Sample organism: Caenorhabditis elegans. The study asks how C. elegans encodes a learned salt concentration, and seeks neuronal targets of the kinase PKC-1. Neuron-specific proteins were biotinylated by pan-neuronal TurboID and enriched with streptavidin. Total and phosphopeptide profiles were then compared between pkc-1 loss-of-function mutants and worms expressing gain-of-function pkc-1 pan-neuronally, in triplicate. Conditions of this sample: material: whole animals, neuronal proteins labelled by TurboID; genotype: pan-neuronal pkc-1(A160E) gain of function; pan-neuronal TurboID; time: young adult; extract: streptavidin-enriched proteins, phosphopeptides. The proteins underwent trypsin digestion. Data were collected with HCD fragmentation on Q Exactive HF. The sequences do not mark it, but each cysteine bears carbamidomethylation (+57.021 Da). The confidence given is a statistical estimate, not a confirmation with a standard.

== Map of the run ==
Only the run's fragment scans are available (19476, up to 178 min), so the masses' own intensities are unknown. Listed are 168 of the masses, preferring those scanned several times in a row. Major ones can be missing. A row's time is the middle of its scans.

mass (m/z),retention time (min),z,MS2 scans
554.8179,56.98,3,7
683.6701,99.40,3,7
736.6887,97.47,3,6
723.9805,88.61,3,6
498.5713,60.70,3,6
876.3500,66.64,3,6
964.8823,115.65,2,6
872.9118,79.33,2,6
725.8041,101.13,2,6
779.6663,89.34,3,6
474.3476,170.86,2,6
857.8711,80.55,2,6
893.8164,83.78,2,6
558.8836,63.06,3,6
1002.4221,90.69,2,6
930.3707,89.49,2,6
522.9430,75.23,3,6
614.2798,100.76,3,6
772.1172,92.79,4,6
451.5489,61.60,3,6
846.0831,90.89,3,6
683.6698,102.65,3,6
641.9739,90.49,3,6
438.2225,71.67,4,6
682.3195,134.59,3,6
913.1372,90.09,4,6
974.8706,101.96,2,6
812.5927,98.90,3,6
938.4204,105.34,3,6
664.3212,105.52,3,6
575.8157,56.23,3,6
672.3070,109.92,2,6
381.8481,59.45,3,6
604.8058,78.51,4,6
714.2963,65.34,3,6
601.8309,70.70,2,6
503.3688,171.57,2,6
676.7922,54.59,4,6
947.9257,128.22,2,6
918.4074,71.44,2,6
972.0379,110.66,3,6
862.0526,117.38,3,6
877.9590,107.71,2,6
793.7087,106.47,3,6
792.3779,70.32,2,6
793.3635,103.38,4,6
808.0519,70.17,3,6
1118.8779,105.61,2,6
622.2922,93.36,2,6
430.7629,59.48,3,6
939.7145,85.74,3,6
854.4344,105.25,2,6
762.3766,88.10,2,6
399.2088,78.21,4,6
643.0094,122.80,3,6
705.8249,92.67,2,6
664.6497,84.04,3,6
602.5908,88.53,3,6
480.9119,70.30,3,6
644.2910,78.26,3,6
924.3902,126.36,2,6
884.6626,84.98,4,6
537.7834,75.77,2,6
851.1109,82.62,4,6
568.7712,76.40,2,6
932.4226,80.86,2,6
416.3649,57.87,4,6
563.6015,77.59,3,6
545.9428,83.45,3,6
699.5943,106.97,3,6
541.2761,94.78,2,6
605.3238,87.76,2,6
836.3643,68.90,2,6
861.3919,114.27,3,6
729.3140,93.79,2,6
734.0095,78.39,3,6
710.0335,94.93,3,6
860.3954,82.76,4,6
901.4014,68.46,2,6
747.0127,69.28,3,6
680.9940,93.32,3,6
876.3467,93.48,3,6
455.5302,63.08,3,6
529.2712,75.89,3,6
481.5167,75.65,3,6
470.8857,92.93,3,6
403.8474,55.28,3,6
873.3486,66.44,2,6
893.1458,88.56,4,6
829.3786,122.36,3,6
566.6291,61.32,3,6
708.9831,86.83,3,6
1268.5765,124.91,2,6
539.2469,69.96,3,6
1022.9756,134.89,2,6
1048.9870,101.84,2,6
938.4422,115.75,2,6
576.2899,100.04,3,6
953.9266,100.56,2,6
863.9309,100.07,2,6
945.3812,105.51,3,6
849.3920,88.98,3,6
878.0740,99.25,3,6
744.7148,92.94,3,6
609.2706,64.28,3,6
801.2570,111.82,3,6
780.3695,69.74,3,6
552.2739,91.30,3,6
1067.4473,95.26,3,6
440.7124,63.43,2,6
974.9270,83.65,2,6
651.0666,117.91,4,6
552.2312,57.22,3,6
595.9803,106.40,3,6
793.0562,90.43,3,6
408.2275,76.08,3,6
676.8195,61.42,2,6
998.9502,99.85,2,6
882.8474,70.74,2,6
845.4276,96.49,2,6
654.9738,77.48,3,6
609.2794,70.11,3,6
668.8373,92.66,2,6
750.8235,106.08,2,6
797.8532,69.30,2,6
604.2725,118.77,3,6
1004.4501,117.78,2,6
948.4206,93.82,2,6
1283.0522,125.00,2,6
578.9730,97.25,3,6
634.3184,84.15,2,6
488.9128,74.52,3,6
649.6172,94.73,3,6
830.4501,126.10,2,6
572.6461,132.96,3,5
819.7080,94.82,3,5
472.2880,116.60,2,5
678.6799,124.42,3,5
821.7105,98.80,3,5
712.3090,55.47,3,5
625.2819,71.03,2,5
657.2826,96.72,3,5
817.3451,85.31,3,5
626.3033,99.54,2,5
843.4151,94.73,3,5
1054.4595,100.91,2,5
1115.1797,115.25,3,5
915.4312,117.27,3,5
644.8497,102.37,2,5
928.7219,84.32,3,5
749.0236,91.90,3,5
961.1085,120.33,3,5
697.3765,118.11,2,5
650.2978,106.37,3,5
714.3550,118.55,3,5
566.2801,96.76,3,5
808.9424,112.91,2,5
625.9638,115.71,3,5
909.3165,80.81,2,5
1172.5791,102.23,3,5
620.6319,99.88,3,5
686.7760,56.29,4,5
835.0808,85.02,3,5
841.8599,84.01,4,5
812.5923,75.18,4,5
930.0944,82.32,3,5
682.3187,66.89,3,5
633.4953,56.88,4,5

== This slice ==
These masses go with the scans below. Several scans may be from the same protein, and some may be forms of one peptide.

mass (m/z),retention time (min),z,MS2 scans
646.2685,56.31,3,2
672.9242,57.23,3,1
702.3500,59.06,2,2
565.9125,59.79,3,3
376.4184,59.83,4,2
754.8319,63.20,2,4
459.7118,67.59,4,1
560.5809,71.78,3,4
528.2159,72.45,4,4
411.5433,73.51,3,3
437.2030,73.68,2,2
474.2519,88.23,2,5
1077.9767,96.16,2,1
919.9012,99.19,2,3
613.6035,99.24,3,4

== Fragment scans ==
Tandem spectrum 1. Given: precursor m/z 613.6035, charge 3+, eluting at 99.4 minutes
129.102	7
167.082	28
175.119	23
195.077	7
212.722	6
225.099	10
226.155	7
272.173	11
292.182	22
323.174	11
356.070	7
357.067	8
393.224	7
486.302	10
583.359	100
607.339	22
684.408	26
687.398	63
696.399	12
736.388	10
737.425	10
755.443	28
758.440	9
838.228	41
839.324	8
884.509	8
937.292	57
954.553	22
Assignment: SHS[Phospho]TDDDVFATPTLPR (about even) / SHST[Phospho]DDDVFATPTLPR (less likely) / S[Phospho]HSTDDDVFATPTLPR (less likely)
The doubt is over which residue is modified.
Source protein: DDB1- and CUL4-associated factor homolog 1 (dcaf-1, Q21106)
Peak annotations (best match):
175.119 → y1
225.099 → b2
272.173 → y2
292.182 → y5²⁺
486.302 → y4
583.359 → y5
684.408 → y6
737.425 → y7-H2O
755.443 → y7
838.228 → b7
839.324 → b8-H3PO4
884.509 → y8-H2O
937.292 → b8

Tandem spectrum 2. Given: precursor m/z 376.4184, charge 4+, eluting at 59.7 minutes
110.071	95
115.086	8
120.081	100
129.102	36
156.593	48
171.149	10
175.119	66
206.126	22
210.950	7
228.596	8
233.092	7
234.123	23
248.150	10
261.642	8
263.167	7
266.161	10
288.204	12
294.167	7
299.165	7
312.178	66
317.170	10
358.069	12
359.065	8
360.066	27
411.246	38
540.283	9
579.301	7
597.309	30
Assignment: HKS[Phospho]PDNFGEVHR (almost certain)
Source protein: NFX1-type zinc finger-containing protein 1 homolog (znfx-1, E9P860)
Peak annotations:
110.071 → imm(H)
120.081 → imm(F)
156.593 → y2²⁺
175.119 → y1
206.126 → y3²⁺
248.150 → b2-H2O
261.642 → y4-H2O²⁺
266.161 → b2
294.167 → y2-H2O
312.178 → y2
411.246 → y3
540.283 → y4
579.301 → y5-H2O
597.309 → y5

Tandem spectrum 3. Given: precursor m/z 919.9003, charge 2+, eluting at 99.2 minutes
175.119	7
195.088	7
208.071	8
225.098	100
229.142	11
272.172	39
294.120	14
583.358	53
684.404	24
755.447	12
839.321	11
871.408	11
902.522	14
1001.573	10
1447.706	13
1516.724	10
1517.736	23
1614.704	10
Assignment: SHS[Phospho]TDDDVFATPTLPR (almost certain)
Source protein: DDB1- and CUL4-associated factor homolog 1 (dcaf-1, Q21106)
Peak annotations:
175.119 → y1
225.098 → b2
272.172 → y2
294.120 → b3-H3PO4
583.358 → y5
684.404 → y6
755.447 → y7
839.321 → b8-H3PO4
1001.573 → y9
1447.706 → y13
1516.724 → y14-H3PO4
1614.704 → y14

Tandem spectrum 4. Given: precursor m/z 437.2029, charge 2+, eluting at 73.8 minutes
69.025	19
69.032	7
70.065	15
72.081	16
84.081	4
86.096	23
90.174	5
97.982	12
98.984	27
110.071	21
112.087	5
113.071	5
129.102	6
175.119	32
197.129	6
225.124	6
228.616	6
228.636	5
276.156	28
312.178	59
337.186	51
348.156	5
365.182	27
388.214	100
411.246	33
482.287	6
Assignment: [Gln->pyro-Glu]-QLS[Phospho]AVHR (almost certain)
Source protein: Large ribosomal subunit protein eL15 (rpl-15, P91374)
Peak annotations:
72.081 → imm(V)
86.096 → imm(L/I)
110.071 → imm(H)
112.087 → imm(R-NH3)
175.119 → y1
197.129 → a2
225.124 → b2
276.156 → y5-H3PO4²⁺
312.178 → y2
365.182 → b4-H3PO4
388.214 → p-H3PO4²⁺
411.246 → y3
482.287 → y4

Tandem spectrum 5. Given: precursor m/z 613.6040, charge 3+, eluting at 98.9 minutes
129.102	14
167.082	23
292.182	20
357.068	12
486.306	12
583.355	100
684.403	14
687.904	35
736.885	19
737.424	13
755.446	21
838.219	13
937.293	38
Same neutral mass as scan 3, at another charge and at about the same time. A modification may sit on another residue here, which would move the fragments between the two sites. Shared peaks include scan 3's y5, y6 and y7.
Assignment: S[Phospho]HSTDDDVFATPTLPR (about even) / SHS[Phospho]TDDDVFATPTLPR (less likely) / SHST[Phospho]DDDVFATPTLPR (less likely)
The doubt is over which residue is modified.
Source protein: DDB1- and CUL4-associated factor homolog 1 (dcaf-1, Q21106)
Peak annotations (best match):
292.182 → y5²⁺
486.306 → y4
583.355 → y5
684.403 → y6
737.424 → y7-H2O
755.446 → y7
838.219 → b7
937.293 → b8

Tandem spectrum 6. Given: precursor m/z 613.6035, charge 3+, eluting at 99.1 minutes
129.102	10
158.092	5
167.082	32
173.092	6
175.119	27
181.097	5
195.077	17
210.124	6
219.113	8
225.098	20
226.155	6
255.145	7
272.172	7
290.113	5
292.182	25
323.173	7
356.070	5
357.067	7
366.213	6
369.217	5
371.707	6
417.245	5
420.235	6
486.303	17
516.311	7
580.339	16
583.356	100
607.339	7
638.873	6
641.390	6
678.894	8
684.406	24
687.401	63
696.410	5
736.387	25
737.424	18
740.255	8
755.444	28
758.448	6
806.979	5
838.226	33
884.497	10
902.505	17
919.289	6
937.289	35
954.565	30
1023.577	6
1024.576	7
The same neutral mass as scan 3, at another charge and at about the same time. Shared peaks include scan 3's b2, y1, y2, y5, y6 and y7.
Assignment: SHS[Phospho]TDDDVFATPTLPR (about even) / SHST[Phospho]DDDVFATPTLPR (less likely)
The doubt is over which residue is modified.
Source protein: DDB1- and CUL4-associated factor homolog 1 (dcaf-1, Q21106)
Peak annotations (best match):
158.092 → y1-NH3
173.092 → int. AT
175.119 → y1
219.113 → int. FA
225.098 → b2
255.145 → y2-NH3
272.172 → y2
292.182 → y5²⁺
369.217 → y7-H2O²⁺
486.303 → y4
583.356 → y5
684.406 → y6
737.424 → y7-H2O
740.255 → b7-H3PO4
755.444 → y7
838.226 → b7
884.497 → y8-H2O
902.505 → y8
919.289 → b8-H2O
937.289 → b8

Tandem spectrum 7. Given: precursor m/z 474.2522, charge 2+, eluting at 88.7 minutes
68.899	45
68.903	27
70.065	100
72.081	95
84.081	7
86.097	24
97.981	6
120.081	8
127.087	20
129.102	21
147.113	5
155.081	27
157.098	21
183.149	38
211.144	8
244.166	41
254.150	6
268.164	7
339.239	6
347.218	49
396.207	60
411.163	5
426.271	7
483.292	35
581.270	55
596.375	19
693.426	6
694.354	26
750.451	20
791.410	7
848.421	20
Assignment: VGPLGLS[Phospho]PK (almost certain)
Source protein: Large ribosomal subunit protein uL11 (rpl-12, P61866)
Peak annotations:
70.065 → imm(P)
72.081 → imm(V)
84.081 → imm(K-NH3)
86.097 → imm(L/I)
127.087 → int. GP-CO
129.102 → a2
147.113 → y1
155.081 → int. GP
157.098 → b2
183.149 → int. PL-CO
211.144 → int. PL
244.166 → y2
254.150 → b3
268.164 → int. GPL
347.218 → y7-H3PO4²⁺
396.207 → y7²⁺
411.163 → y3
426.271 → y4-H3PO4
483.292 → y5-H3PO4
581.270 → y5
596.375 → y6-H3PO4
693.426 → y7-H3PO4
694.354 → y6
750.451 → y8-H3PO4
791.410 → y7
848.421 → y8

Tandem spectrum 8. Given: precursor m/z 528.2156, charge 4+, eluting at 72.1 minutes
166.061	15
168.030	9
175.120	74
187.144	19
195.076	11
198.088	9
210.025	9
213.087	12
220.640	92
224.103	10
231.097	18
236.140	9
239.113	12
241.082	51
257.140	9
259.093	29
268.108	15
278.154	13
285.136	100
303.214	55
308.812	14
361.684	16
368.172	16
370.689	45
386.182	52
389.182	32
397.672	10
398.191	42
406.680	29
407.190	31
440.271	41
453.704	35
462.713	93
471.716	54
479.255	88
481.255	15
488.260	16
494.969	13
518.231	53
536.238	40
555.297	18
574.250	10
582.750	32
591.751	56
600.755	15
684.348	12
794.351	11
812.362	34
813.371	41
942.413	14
Assignment: FHTLES[Phospho]DEEEEEDHKR (highly likely)
Source protein: GYF domain-containing protein (teg-1, Q9NAH3)
Peak annotations:
175.120 → y1
220.640 → y3²⁺
231.097 → int. EE-CO
239.113 → int. HT
241.082 → int. EE-H2O
257.140 → a2
259.093 → int. EE
278.154 → y4²⁺
285.136 → b2
303.214 → y2
368.172 → b3-H2O
386.182 → b3
398.191 → y6-H2O²⁺
406.680 → b7-H3PO4²⁺
407.190 → y6²⁺
440.271 → y3
462.713 → y7-H2O²⁺
471.716 → y7²⁺
481.255 → b4-H2O
536.238 → y8²⁺
555.297 → y4
591.751 → y9-H2O²⁺
600.755 → y9²⁺
684.348 → y5
812.362 → b7-H3PO4
813.371 → y6
942.413 → y7

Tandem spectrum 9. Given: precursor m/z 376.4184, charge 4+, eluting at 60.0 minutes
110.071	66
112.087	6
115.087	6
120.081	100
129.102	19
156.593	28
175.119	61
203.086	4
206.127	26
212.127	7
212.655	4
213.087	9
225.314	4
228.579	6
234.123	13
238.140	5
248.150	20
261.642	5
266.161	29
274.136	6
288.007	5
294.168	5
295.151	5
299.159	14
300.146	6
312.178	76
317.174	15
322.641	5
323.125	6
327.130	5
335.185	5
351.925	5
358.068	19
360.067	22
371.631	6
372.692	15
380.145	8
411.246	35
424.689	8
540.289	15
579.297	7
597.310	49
Same precursor as scan 2 and at about the same time. Recurring here: scan 2's b2, y1, y2, y2²⁺, y3, y3²⁺, y4 and y5.
Assignment: HKS[Phospho]PDNFGEVHR (almost certain)
Source protein: NFX1-type zinc finger-containing protein 1 homolog (znfx-1, E9P860)
Peak annotations:
110.071 → imm(H)
112.087 → imm(R-NH3)
120.081 → imm(F)
156.593 → y2²⁺
175.119 → y1
206.127 → y3²⁺
213.087 → int. PD
248.150 → b2-H2O
261.642 → y4-H2O²⁺
266.161 → b2
274.136 → b5-H3PO4²⁺
294.168 → y2-H2O
295.151 → y2-NH3
299.159 → y5²⁺
312.178 → y2
323.125 → b5²⁺
327.130 → int. PDN
335.185 → b3-H3PO4
351.925 → p-H3PO4⁴⁺
371.631 → b6-NH3²⁺
372.692 → y6²⁺
380.145 → b6²⁺
411.246 → y3
540.289 → y4
579.297 → y5-H2O
597.310 → y5

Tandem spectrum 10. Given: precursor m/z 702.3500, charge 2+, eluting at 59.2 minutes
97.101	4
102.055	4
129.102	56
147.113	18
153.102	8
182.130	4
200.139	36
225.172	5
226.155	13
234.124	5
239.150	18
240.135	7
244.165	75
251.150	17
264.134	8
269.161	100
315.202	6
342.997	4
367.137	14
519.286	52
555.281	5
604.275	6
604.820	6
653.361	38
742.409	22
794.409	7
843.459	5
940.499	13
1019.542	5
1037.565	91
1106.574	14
Assignment: KAS[Phospho]PPTPAGTTAPK (almost certain)
Source protein: AT hook Transcription Factor family (attf-6, Q9XW25)
Peak annotations:
129.102 → y1-H2O
147.113 → y1
182.130 → b2-H2O
200.139 → b2
226.155 → y2-H2O
244.165 → y2
269.161 → b3-H3PO4
315.202 → y3
367.137 → b3
519.286 → y11²⁺
653.361 → p-H3PO4²⁺
742.409 → y8
843.459 → y9
1019.542 → y11-H2O
1037.565 → y11
1106.574 → y12-H3PO4

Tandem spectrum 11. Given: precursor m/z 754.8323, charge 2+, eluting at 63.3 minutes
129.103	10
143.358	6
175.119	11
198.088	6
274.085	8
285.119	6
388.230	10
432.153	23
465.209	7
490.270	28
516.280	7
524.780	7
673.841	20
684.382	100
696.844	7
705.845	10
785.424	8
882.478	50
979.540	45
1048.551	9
Assignment: ASGM[Oxidation]S[Phospho]PPTPAQNVR (highly likely)
Source protein: Homeobox protein ceh-38 (ceh-38, Q19720)
Peak annotations:
175.119 → y1
198.088 → b3-H2O
388.230 → y3
432.153 → b5-H3PO4
490.270 → y9²⁺
516.280 → y4
524.780 → y10-H3PO4²⁺
684.382 → y6
705.845 → p-H3PO4²⁺
785.424 → y7
882.478 → y8
979.540 → y9
1048.551 → y10-H3PO4

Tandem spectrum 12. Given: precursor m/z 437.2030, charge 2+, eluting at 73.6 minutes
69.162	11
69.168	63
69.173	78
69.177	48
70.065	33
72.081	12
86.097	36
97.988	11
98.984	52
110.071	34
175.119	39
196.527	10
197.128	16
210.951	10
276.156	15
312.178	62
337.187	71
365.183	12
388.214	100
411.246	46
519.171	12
Same precursor as scan 4 and at about the same time. Shared peaks include scan 4's y1, y2 and y3.
Assignment: [Gln->pyro-Glu]-QLS[Phospho]AVHR (almost certain)
Source protein: Large ribosomal subunit protein eL15 (rpl-15, P91374)
Peak annotations:
72.081 → imm(V)
86.097 → imm(L/I)
110.071 → imm(H)
175.119 → y1
197.128 → a2
276.156 → y5-H3PO4²⁺
312.178 → y2
365.183 → b4-H3PO4
388.214 → p-H3PO4²⁺
411.246 → y3

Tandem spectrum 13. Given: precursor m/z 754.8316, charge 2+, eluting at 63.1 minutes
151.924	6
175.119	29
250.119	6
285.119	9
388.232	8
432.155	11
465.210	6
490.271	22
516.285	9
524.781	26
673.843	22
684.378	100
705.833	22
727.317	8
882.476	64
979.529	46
The same precursor as scan 11 and at about the same time. Shared peaks include scan 11's y1, y3, y4, y6, y8, y9 and y9²⁺.
Assignment: ASGM[Oxidation]S[Phospho]PPTPAQNVR (almost certain)
Source protein: Homeobox protein ceh-38 (ceh-38, Q19720)
Peak annotations:
175.119 → y1
388.232 → y3
432.155 → b5-H3PO4
490.271 → y9²⁺
516.285 → y4
524.781 → y10-H3PO4²⁺
684.378 → y6
705.833 → p-H3PO4²⁺
727.317 → b8-H3PO4
882.476 → y8
979.529 → y9

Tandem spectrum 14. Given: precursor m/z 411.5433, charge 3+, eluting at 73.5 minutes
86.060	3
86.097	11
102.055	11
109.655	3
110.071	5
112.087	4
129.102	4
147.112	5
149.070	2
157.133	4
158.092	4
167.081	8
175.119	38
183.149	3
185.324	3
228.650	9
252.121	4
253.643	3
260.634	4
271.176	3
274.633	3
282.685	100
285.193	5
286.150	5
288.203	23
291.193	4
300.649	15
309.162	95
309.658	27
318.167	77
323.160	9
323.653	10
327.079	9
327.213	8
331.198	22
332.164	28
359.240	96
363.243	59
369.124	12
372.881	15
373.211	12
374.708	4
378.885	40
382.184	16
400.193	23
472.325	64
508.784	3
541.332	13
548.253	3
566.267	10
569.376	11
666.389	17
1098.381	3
Assignment: ERNPS[Phospho]PLALR (almost certain)
Source protein: NFX1-type zinc finger-containing protein 1 homolog (znfx-1, E9P860)
Peak annotations:
86.097 → imm(L/I)
102.055 → a1
112.087 → imm(R-NH3)
158.092 → y1-NH3
175.119 → y1
271.176 → y2-NH3
285.193 → y5²⁺
286.150 → b2
288.203 → y2
332.164 → b6-H3PO4²⁺
359.240 → y3
378.885 → p-H3PO4³⁺
382.184 → b3-H2O
400.193 → b3
472.325 → y4
566.267 → b5-H3PO4
569.376 → y5

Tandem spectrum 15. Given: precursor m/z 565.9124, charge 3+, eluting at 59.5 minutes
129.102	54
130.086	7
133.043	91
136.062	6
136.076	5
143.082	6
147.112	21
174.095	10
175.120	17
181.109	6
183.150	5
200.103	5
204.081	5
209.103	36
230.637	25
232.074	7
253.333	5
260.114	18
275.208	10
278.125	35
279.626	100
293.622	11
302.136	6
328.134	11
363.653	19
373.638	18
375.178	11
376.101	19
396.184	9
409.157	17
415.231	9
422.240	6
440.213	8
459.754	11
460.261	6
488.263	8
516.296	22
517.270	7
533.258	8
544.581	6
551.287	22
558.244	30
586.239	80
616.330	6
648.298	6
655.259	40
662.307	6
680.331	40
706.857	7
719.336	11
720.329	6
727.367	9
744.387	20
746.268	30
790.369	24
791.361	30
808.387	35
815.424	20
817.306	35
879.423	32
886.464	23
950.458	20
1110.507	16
Assignment: HAS[Phospho]PICAAQEEM[Oxidation]KK (almost certain)
Source protein: Histone deacetylase (hda-3, G5ECH0)
Peak annotations:
129.102 → y1-H2O
130.086 → y1-NH3
133.043 → imm(C(cam))
143.082 → int. AA
147.112 → y1
181.109 → a2
200.103 → int. AQ
204.081 → int. CA-CO
209.103 → b2
232.074 → int. CA
275.208 → y2
278.125 → b3-H3PO4
293.622 → b5²⁺
373.638 → b6²⁺
375.178 → b4-H3PO4
376.101 → b3
396.184 → y6-NH3²⁺
409.157 → b7²⁺
422.240 → y3
440.213 → y7²⁺
488.263 → b5-H3PO4
533.258 → p-H3PO4³⁺
544.581 → p-CH4SO³⁺
551.287 → y4
558.244 → a5
586.239 → b5
616.330 → y5-CH4SO
648.298 → b6-H3PO4
680.331 → y5
744.387 → y6-CH4SO
746.268 → b6
790.369 → b8-H3PO4
791.361 → y6-NH3
808.387 → y6
815.424 → y7-CH4SO
817.306 → b7
879.423 → y7
886.464 → y8-CH4SO
950.458 → y8

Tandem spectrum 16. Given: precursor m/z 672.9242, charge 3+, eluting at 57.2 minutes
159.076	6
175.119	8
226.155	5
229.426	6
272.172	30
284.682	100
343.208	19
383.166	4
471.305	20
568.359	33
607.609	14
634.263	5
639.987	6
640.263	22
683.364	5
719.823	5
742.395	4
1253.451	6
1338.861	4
Assignment: SGTHTES[Phospho]ES[Phospho]EEDPKAPR (less likely) / SGTHT[Phospho]ESES[Phospho]EEDPKAPR (less likely) / SGTHT[Phospho]ES[Phospho]ESEEDPKAPR (less likely) / S[Phospho]GTHTESES[Phospho]EEDPKAPR (less likely)
The doubt is over which residue is modified.
Source protein: Alpha,alpha-trehalose-phosphate synthase [UDP-forming] 2 (tps-2, O45380), if the peptide is right
Peak annotations (best match):
159.076 → int. GT
175.119 → y1
226.155 → int. PK
272.172 → y2
284.682 → y5²⁺
343.208 → y3
383.166 → b4
471.305 → y4
568.359 → y5
640.263 → p-H3PO4³⁺

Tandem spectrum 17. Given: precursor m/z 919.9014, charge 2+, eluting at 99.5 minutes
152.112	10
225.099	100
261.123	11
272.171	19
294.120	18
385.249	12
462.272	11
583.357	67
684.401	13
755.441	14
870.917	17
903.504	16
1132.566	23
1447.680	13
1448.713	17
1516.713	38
The same precursor as scan 3 and at about the same time. Recurring here: scan 3's b2, y2, y5, y6, y7 and y13.
Assignment: SHS[Phospho]TDDDVFATPTLPR (more likely than not) / SHST[Phospho]DDDVFATPTLPR (less likely)
The doubt is over which residue is modified.
Source protein: DDB1- and CUL4-associated factor homolog 1 (dcaf-1, Q21106)
Peak annotations (best match):
225.099 → b2
272.171 → y2
294.120 → b3-H3PO4
385.249 → y3
583.357 → y5
684.401 → y6
755.441 → y7
870.917 → p-H3PO4²⁺
1447.680 → y13
1516.713 → y14-H3PO4

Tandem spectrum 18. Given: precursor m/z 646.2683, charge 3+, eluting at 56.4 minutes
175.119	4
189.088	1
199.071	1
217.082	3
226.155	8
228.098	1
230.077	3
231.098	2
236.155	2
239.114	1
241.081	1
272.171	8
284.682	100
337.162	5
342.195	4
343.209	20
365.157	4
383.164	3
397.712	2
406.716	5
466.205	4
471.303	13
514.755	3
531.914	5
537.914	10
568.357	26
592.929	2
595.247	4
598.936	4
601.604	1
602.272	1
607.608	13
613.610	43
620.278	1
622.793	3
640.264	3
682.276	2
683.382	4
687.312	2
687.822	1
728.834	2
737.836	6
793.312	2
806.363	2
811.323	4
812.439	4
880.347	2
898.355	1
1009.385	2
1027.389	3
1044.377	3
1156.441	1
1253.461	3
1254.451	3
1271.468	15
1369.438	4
Assignment: S[Phospho]GTHTESESEEDPKAPR (about even) / SGT[Phospho]HTESESEEDPKAPR (less likely)
The doubt is over which residue is modified.
Source protein: Alpha,alpha-trehalose-phosphate synthase [UDP-forming] 2 (tps-2, O45380)
Peak annotations (best match):
175.119 → y1
189.088 → int. ES-CO
199.071 → int. ES-H2O
217.082 → int. ES
226.155 → int. PK
228.098 → b3-H3PO4
231.098 → int. TE
236.155 → y4²⁺
239.114 → int. TH
272.171 → y2
284.682 → y5²⁺
342.195 → y6²⁺
343.209 → y3
365.157 → b4-H3PO4
397.712 → y7-H2O²⁺
406.716 → y7²⁺
466.205 → b5-H3PO4
471.303 → y4
514.755 → y9²⁺
537.914 → y14³⁺
568.357 → y5
595.247 → b6-H3PO4
613.610 → p-H3PO4³⁺
622.793 → y11²⁺
640.264 → p-H2O³⁺
682.276 → b7-H3PO4
683.382 → y6
687.312 → y12²⁺
728.834 → y13-H2O²⁺
737.836 → y13²⁺
806.363 → y14²⁺
811.323 → b8-H3PO4
898.355 → b9-H3PO4
1027.389 → b10-H3PO4
1156.441 → b11-H3PO4
1271.468 → b12-H3PO4
1369.438 → b12

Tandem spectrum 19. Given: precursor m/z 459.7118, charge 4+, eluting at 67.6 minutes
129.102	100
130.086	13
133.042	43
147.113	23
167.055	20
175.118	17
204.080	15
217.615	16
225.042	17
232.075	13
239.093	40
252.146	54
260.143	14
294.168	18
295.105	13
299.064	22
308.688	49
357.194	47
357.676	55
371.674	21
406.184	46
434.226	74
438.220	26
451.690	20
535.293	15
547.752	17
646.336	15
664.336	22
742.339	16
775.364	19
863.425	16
Assignment: RHAS[Phospho]PICAAQEEMKK (almost certain)
Source protein: Histone deacetylase (hda-3, G5ECH0)
Peak annotations:
129.102 → y1-H2O
130.086 → y1-NH3
133.042 → imm(C(cam))
147.113 → y1
217.615 → b4-H3PO4²⁺
294.168 → b2
371.674 → b6²⁺
434.226 → b4-H3PO4
438.220 → b8-H3PO4²⁺
451.690 → b7²⁺
535.293 → y4
547.752 → y9²⁺
664.336 → y5
742.339 → b6
775.364 → y6-NH3
863.425 → y7

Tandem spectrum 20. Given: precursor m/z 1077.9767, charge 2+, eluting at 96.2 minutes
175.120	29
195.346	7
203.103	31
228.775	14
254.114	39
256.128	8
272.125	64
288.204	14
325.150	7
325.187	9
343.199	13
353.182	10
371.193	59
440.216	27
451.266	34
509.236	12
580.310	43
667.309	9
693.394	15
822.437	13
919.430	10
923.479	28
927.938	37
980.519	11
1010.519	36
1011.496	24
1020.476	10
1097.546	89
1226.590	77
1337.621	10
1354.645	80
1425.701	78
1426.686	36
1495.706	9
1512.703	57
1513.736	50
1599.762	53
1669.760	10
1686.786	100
Assignment: TTS[Phospho]VSSSAQESSTEIEYLR (highly likely)
Source protein: Dynactin subunit 1 (dnc-1, E2JKZ0)
Peak annotations:
175.120 → y1
203.103 → b2
272.125 → b3-H3PO4
288.204 → y2
371.193 → b4-H3PO4
451.266 → y3
580.310 → y4
693.394 → y5
822.437 → y6
923.479 → y7
927.938 → y17-H3PO4²⁺
1010.519 → y8
1097.546 → y9
1226.590 → y10
1337.621 → y11-NH3
1354.645 → y11
1425.701 → y12
1495.706 → y13-NH3
1512.703 → y13
1599.762 → y14
1669.760 → y15-NH3
1686.786 → y15

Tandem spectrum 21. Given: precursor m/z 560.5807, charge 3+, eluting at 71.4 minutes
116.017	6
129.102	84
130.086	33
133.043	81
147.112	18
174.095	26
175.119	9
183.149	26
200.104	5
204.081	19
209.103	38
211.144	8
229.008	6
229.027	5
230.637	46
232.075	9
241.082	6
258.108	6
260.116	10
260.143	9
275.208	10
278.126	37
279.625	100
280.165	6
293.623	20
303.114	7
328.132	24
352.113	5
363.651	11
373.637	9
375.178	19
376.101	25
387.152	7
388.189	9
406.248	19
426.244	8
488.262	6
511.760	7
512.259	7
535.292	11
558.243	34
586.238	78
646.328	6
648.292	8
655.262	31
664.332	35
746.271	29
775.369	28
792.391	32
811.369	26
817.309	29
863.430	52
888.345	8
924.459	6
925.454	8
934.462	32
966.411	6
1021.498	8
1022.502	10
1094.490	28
Relative to scan 15, this peptide measures about 16.00 Da lighter. The peaks in common include scan 15's b3, b5, b5²⁺, b6, b6²⁺, b7, y1 and y2. Moved by the same mass: scan 15's y3 to 406.248, y4 to 535.292, y5 to 664.332, y6 to 792.391, y7 to 863.430.
Assignment: HAS[Phospho]PICAAQEEMKK (almost certain)
Source protein: Histone deacetylase (hda-3, G5ECH0)
Peak annotations:
129.102 → y1-H2O
130.086 → y1-NH3
133.043 → imm(C(cam))
147.112 → y1
183.149 → int. PI-CO
200.104 → int. AQ
204.081 → int. CA-CO
209.103 → b2
211.144 → int. PI
232.075 → int. CA
258.108 → int. QE
260.143 → int. MK
275.208 → y2
278.126 → b3-H3PO4
293.623 → b5²⁺
303.114 → int. CAA
373.637 → b6²⁺
375.178 → b4-H3PO4
376.101 → b3
387.152 → int. QEE
388.189 → y6-NH3²⁺
406.248 → y3
488.262 → b5-H3PO4
535.292 → y4
558.243 → a5
586.238 → b5
646.328 → y5-H2O
648.292 → b6-H3PO4
664.332 → y5
746.271 → b6
775.369 → y6-NH3
792.391 → y6
817.309 → b7
863.430 → y7
888.345 → b8
934.462 → y8
1094.490 → y9

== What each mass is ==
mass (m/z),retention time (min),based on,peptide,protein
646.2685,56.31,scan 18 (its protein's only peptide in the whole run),S[Phospho]GTHTESESEEDPKAPR (site uncertain),tps-2 (rests on one peptide)
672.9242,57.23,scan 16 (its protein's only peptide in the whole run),SGTHTES[Phospho]ES[Phospho]EEDPKAPR (only a guess),"tps-2, if the peptide is right (rests on one peptide)"
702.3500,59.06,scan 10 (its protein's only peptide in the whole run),KAS[Phospho]PPTPAGTTAPK,attf-6 (rests on one peptide)
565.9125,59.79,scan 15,HAS[Phospho]PICAAQEEM[Oxidation]KK,hda-3
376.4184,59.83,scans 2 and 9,HKS[Phospho]PDNFGEVHR,znfx-1
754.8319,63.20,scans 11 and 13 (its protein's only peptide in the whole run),ASGM[Oxidation]S[Phospho]PPTPAQNVR,ceh-38 (rests on one peptide)
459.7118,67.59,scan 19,RHAS[Phospho]PICAAQEEMKK,hda-3
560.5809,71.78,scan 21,HAS[Phospho]PICAAQEEMKK,hda-3
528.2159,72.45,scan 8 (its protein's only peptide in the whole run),FHTLES[Phospho]DEEEEEDHKR,teg-1 (rests on one peptide)
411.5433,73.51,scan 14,ERNPS[Phospho]PLALR,znfx-1
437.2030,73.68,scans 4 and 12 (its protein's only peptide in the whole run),[Gln->pyro-Glu]-QLS[Phospho]AVHR,rpl-15 (rests on one peptide)
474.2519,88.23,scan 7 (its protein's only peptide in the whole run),VGPLGLS[Phospho]PK,rpl-12 (rests on one peptide)
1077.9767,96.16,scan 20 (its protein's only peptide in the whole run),TTS[Phospho]VSSSAQESSTEIEYLR,dnc-1 (rests on one peptide)
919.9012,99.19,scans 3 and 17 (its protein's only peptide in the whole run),SHS[Phospho]TDDDVFATPTLPR,dcaf-1 (rests on one peptide)
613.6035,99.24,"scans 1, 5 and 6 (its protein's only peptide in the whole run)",SHS[Phospho]TDDDVFATPTLPR (site uncertain),dcaf-1 (rests on one peptide)

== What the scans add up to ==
- Scans 2, 9 and 14: 2 peptides of NFX1-type zinc finger-containing protein 1 homolog (znfx-1, E9P860). These scans cover residues 526-535 and 594-605 of its 2443 residues.
- Scans 15, 19 and 21: 2 peptides of Histone deacetylase (hda-3, G5ECH0). These scans cover residues 441-455 of its 465 residues.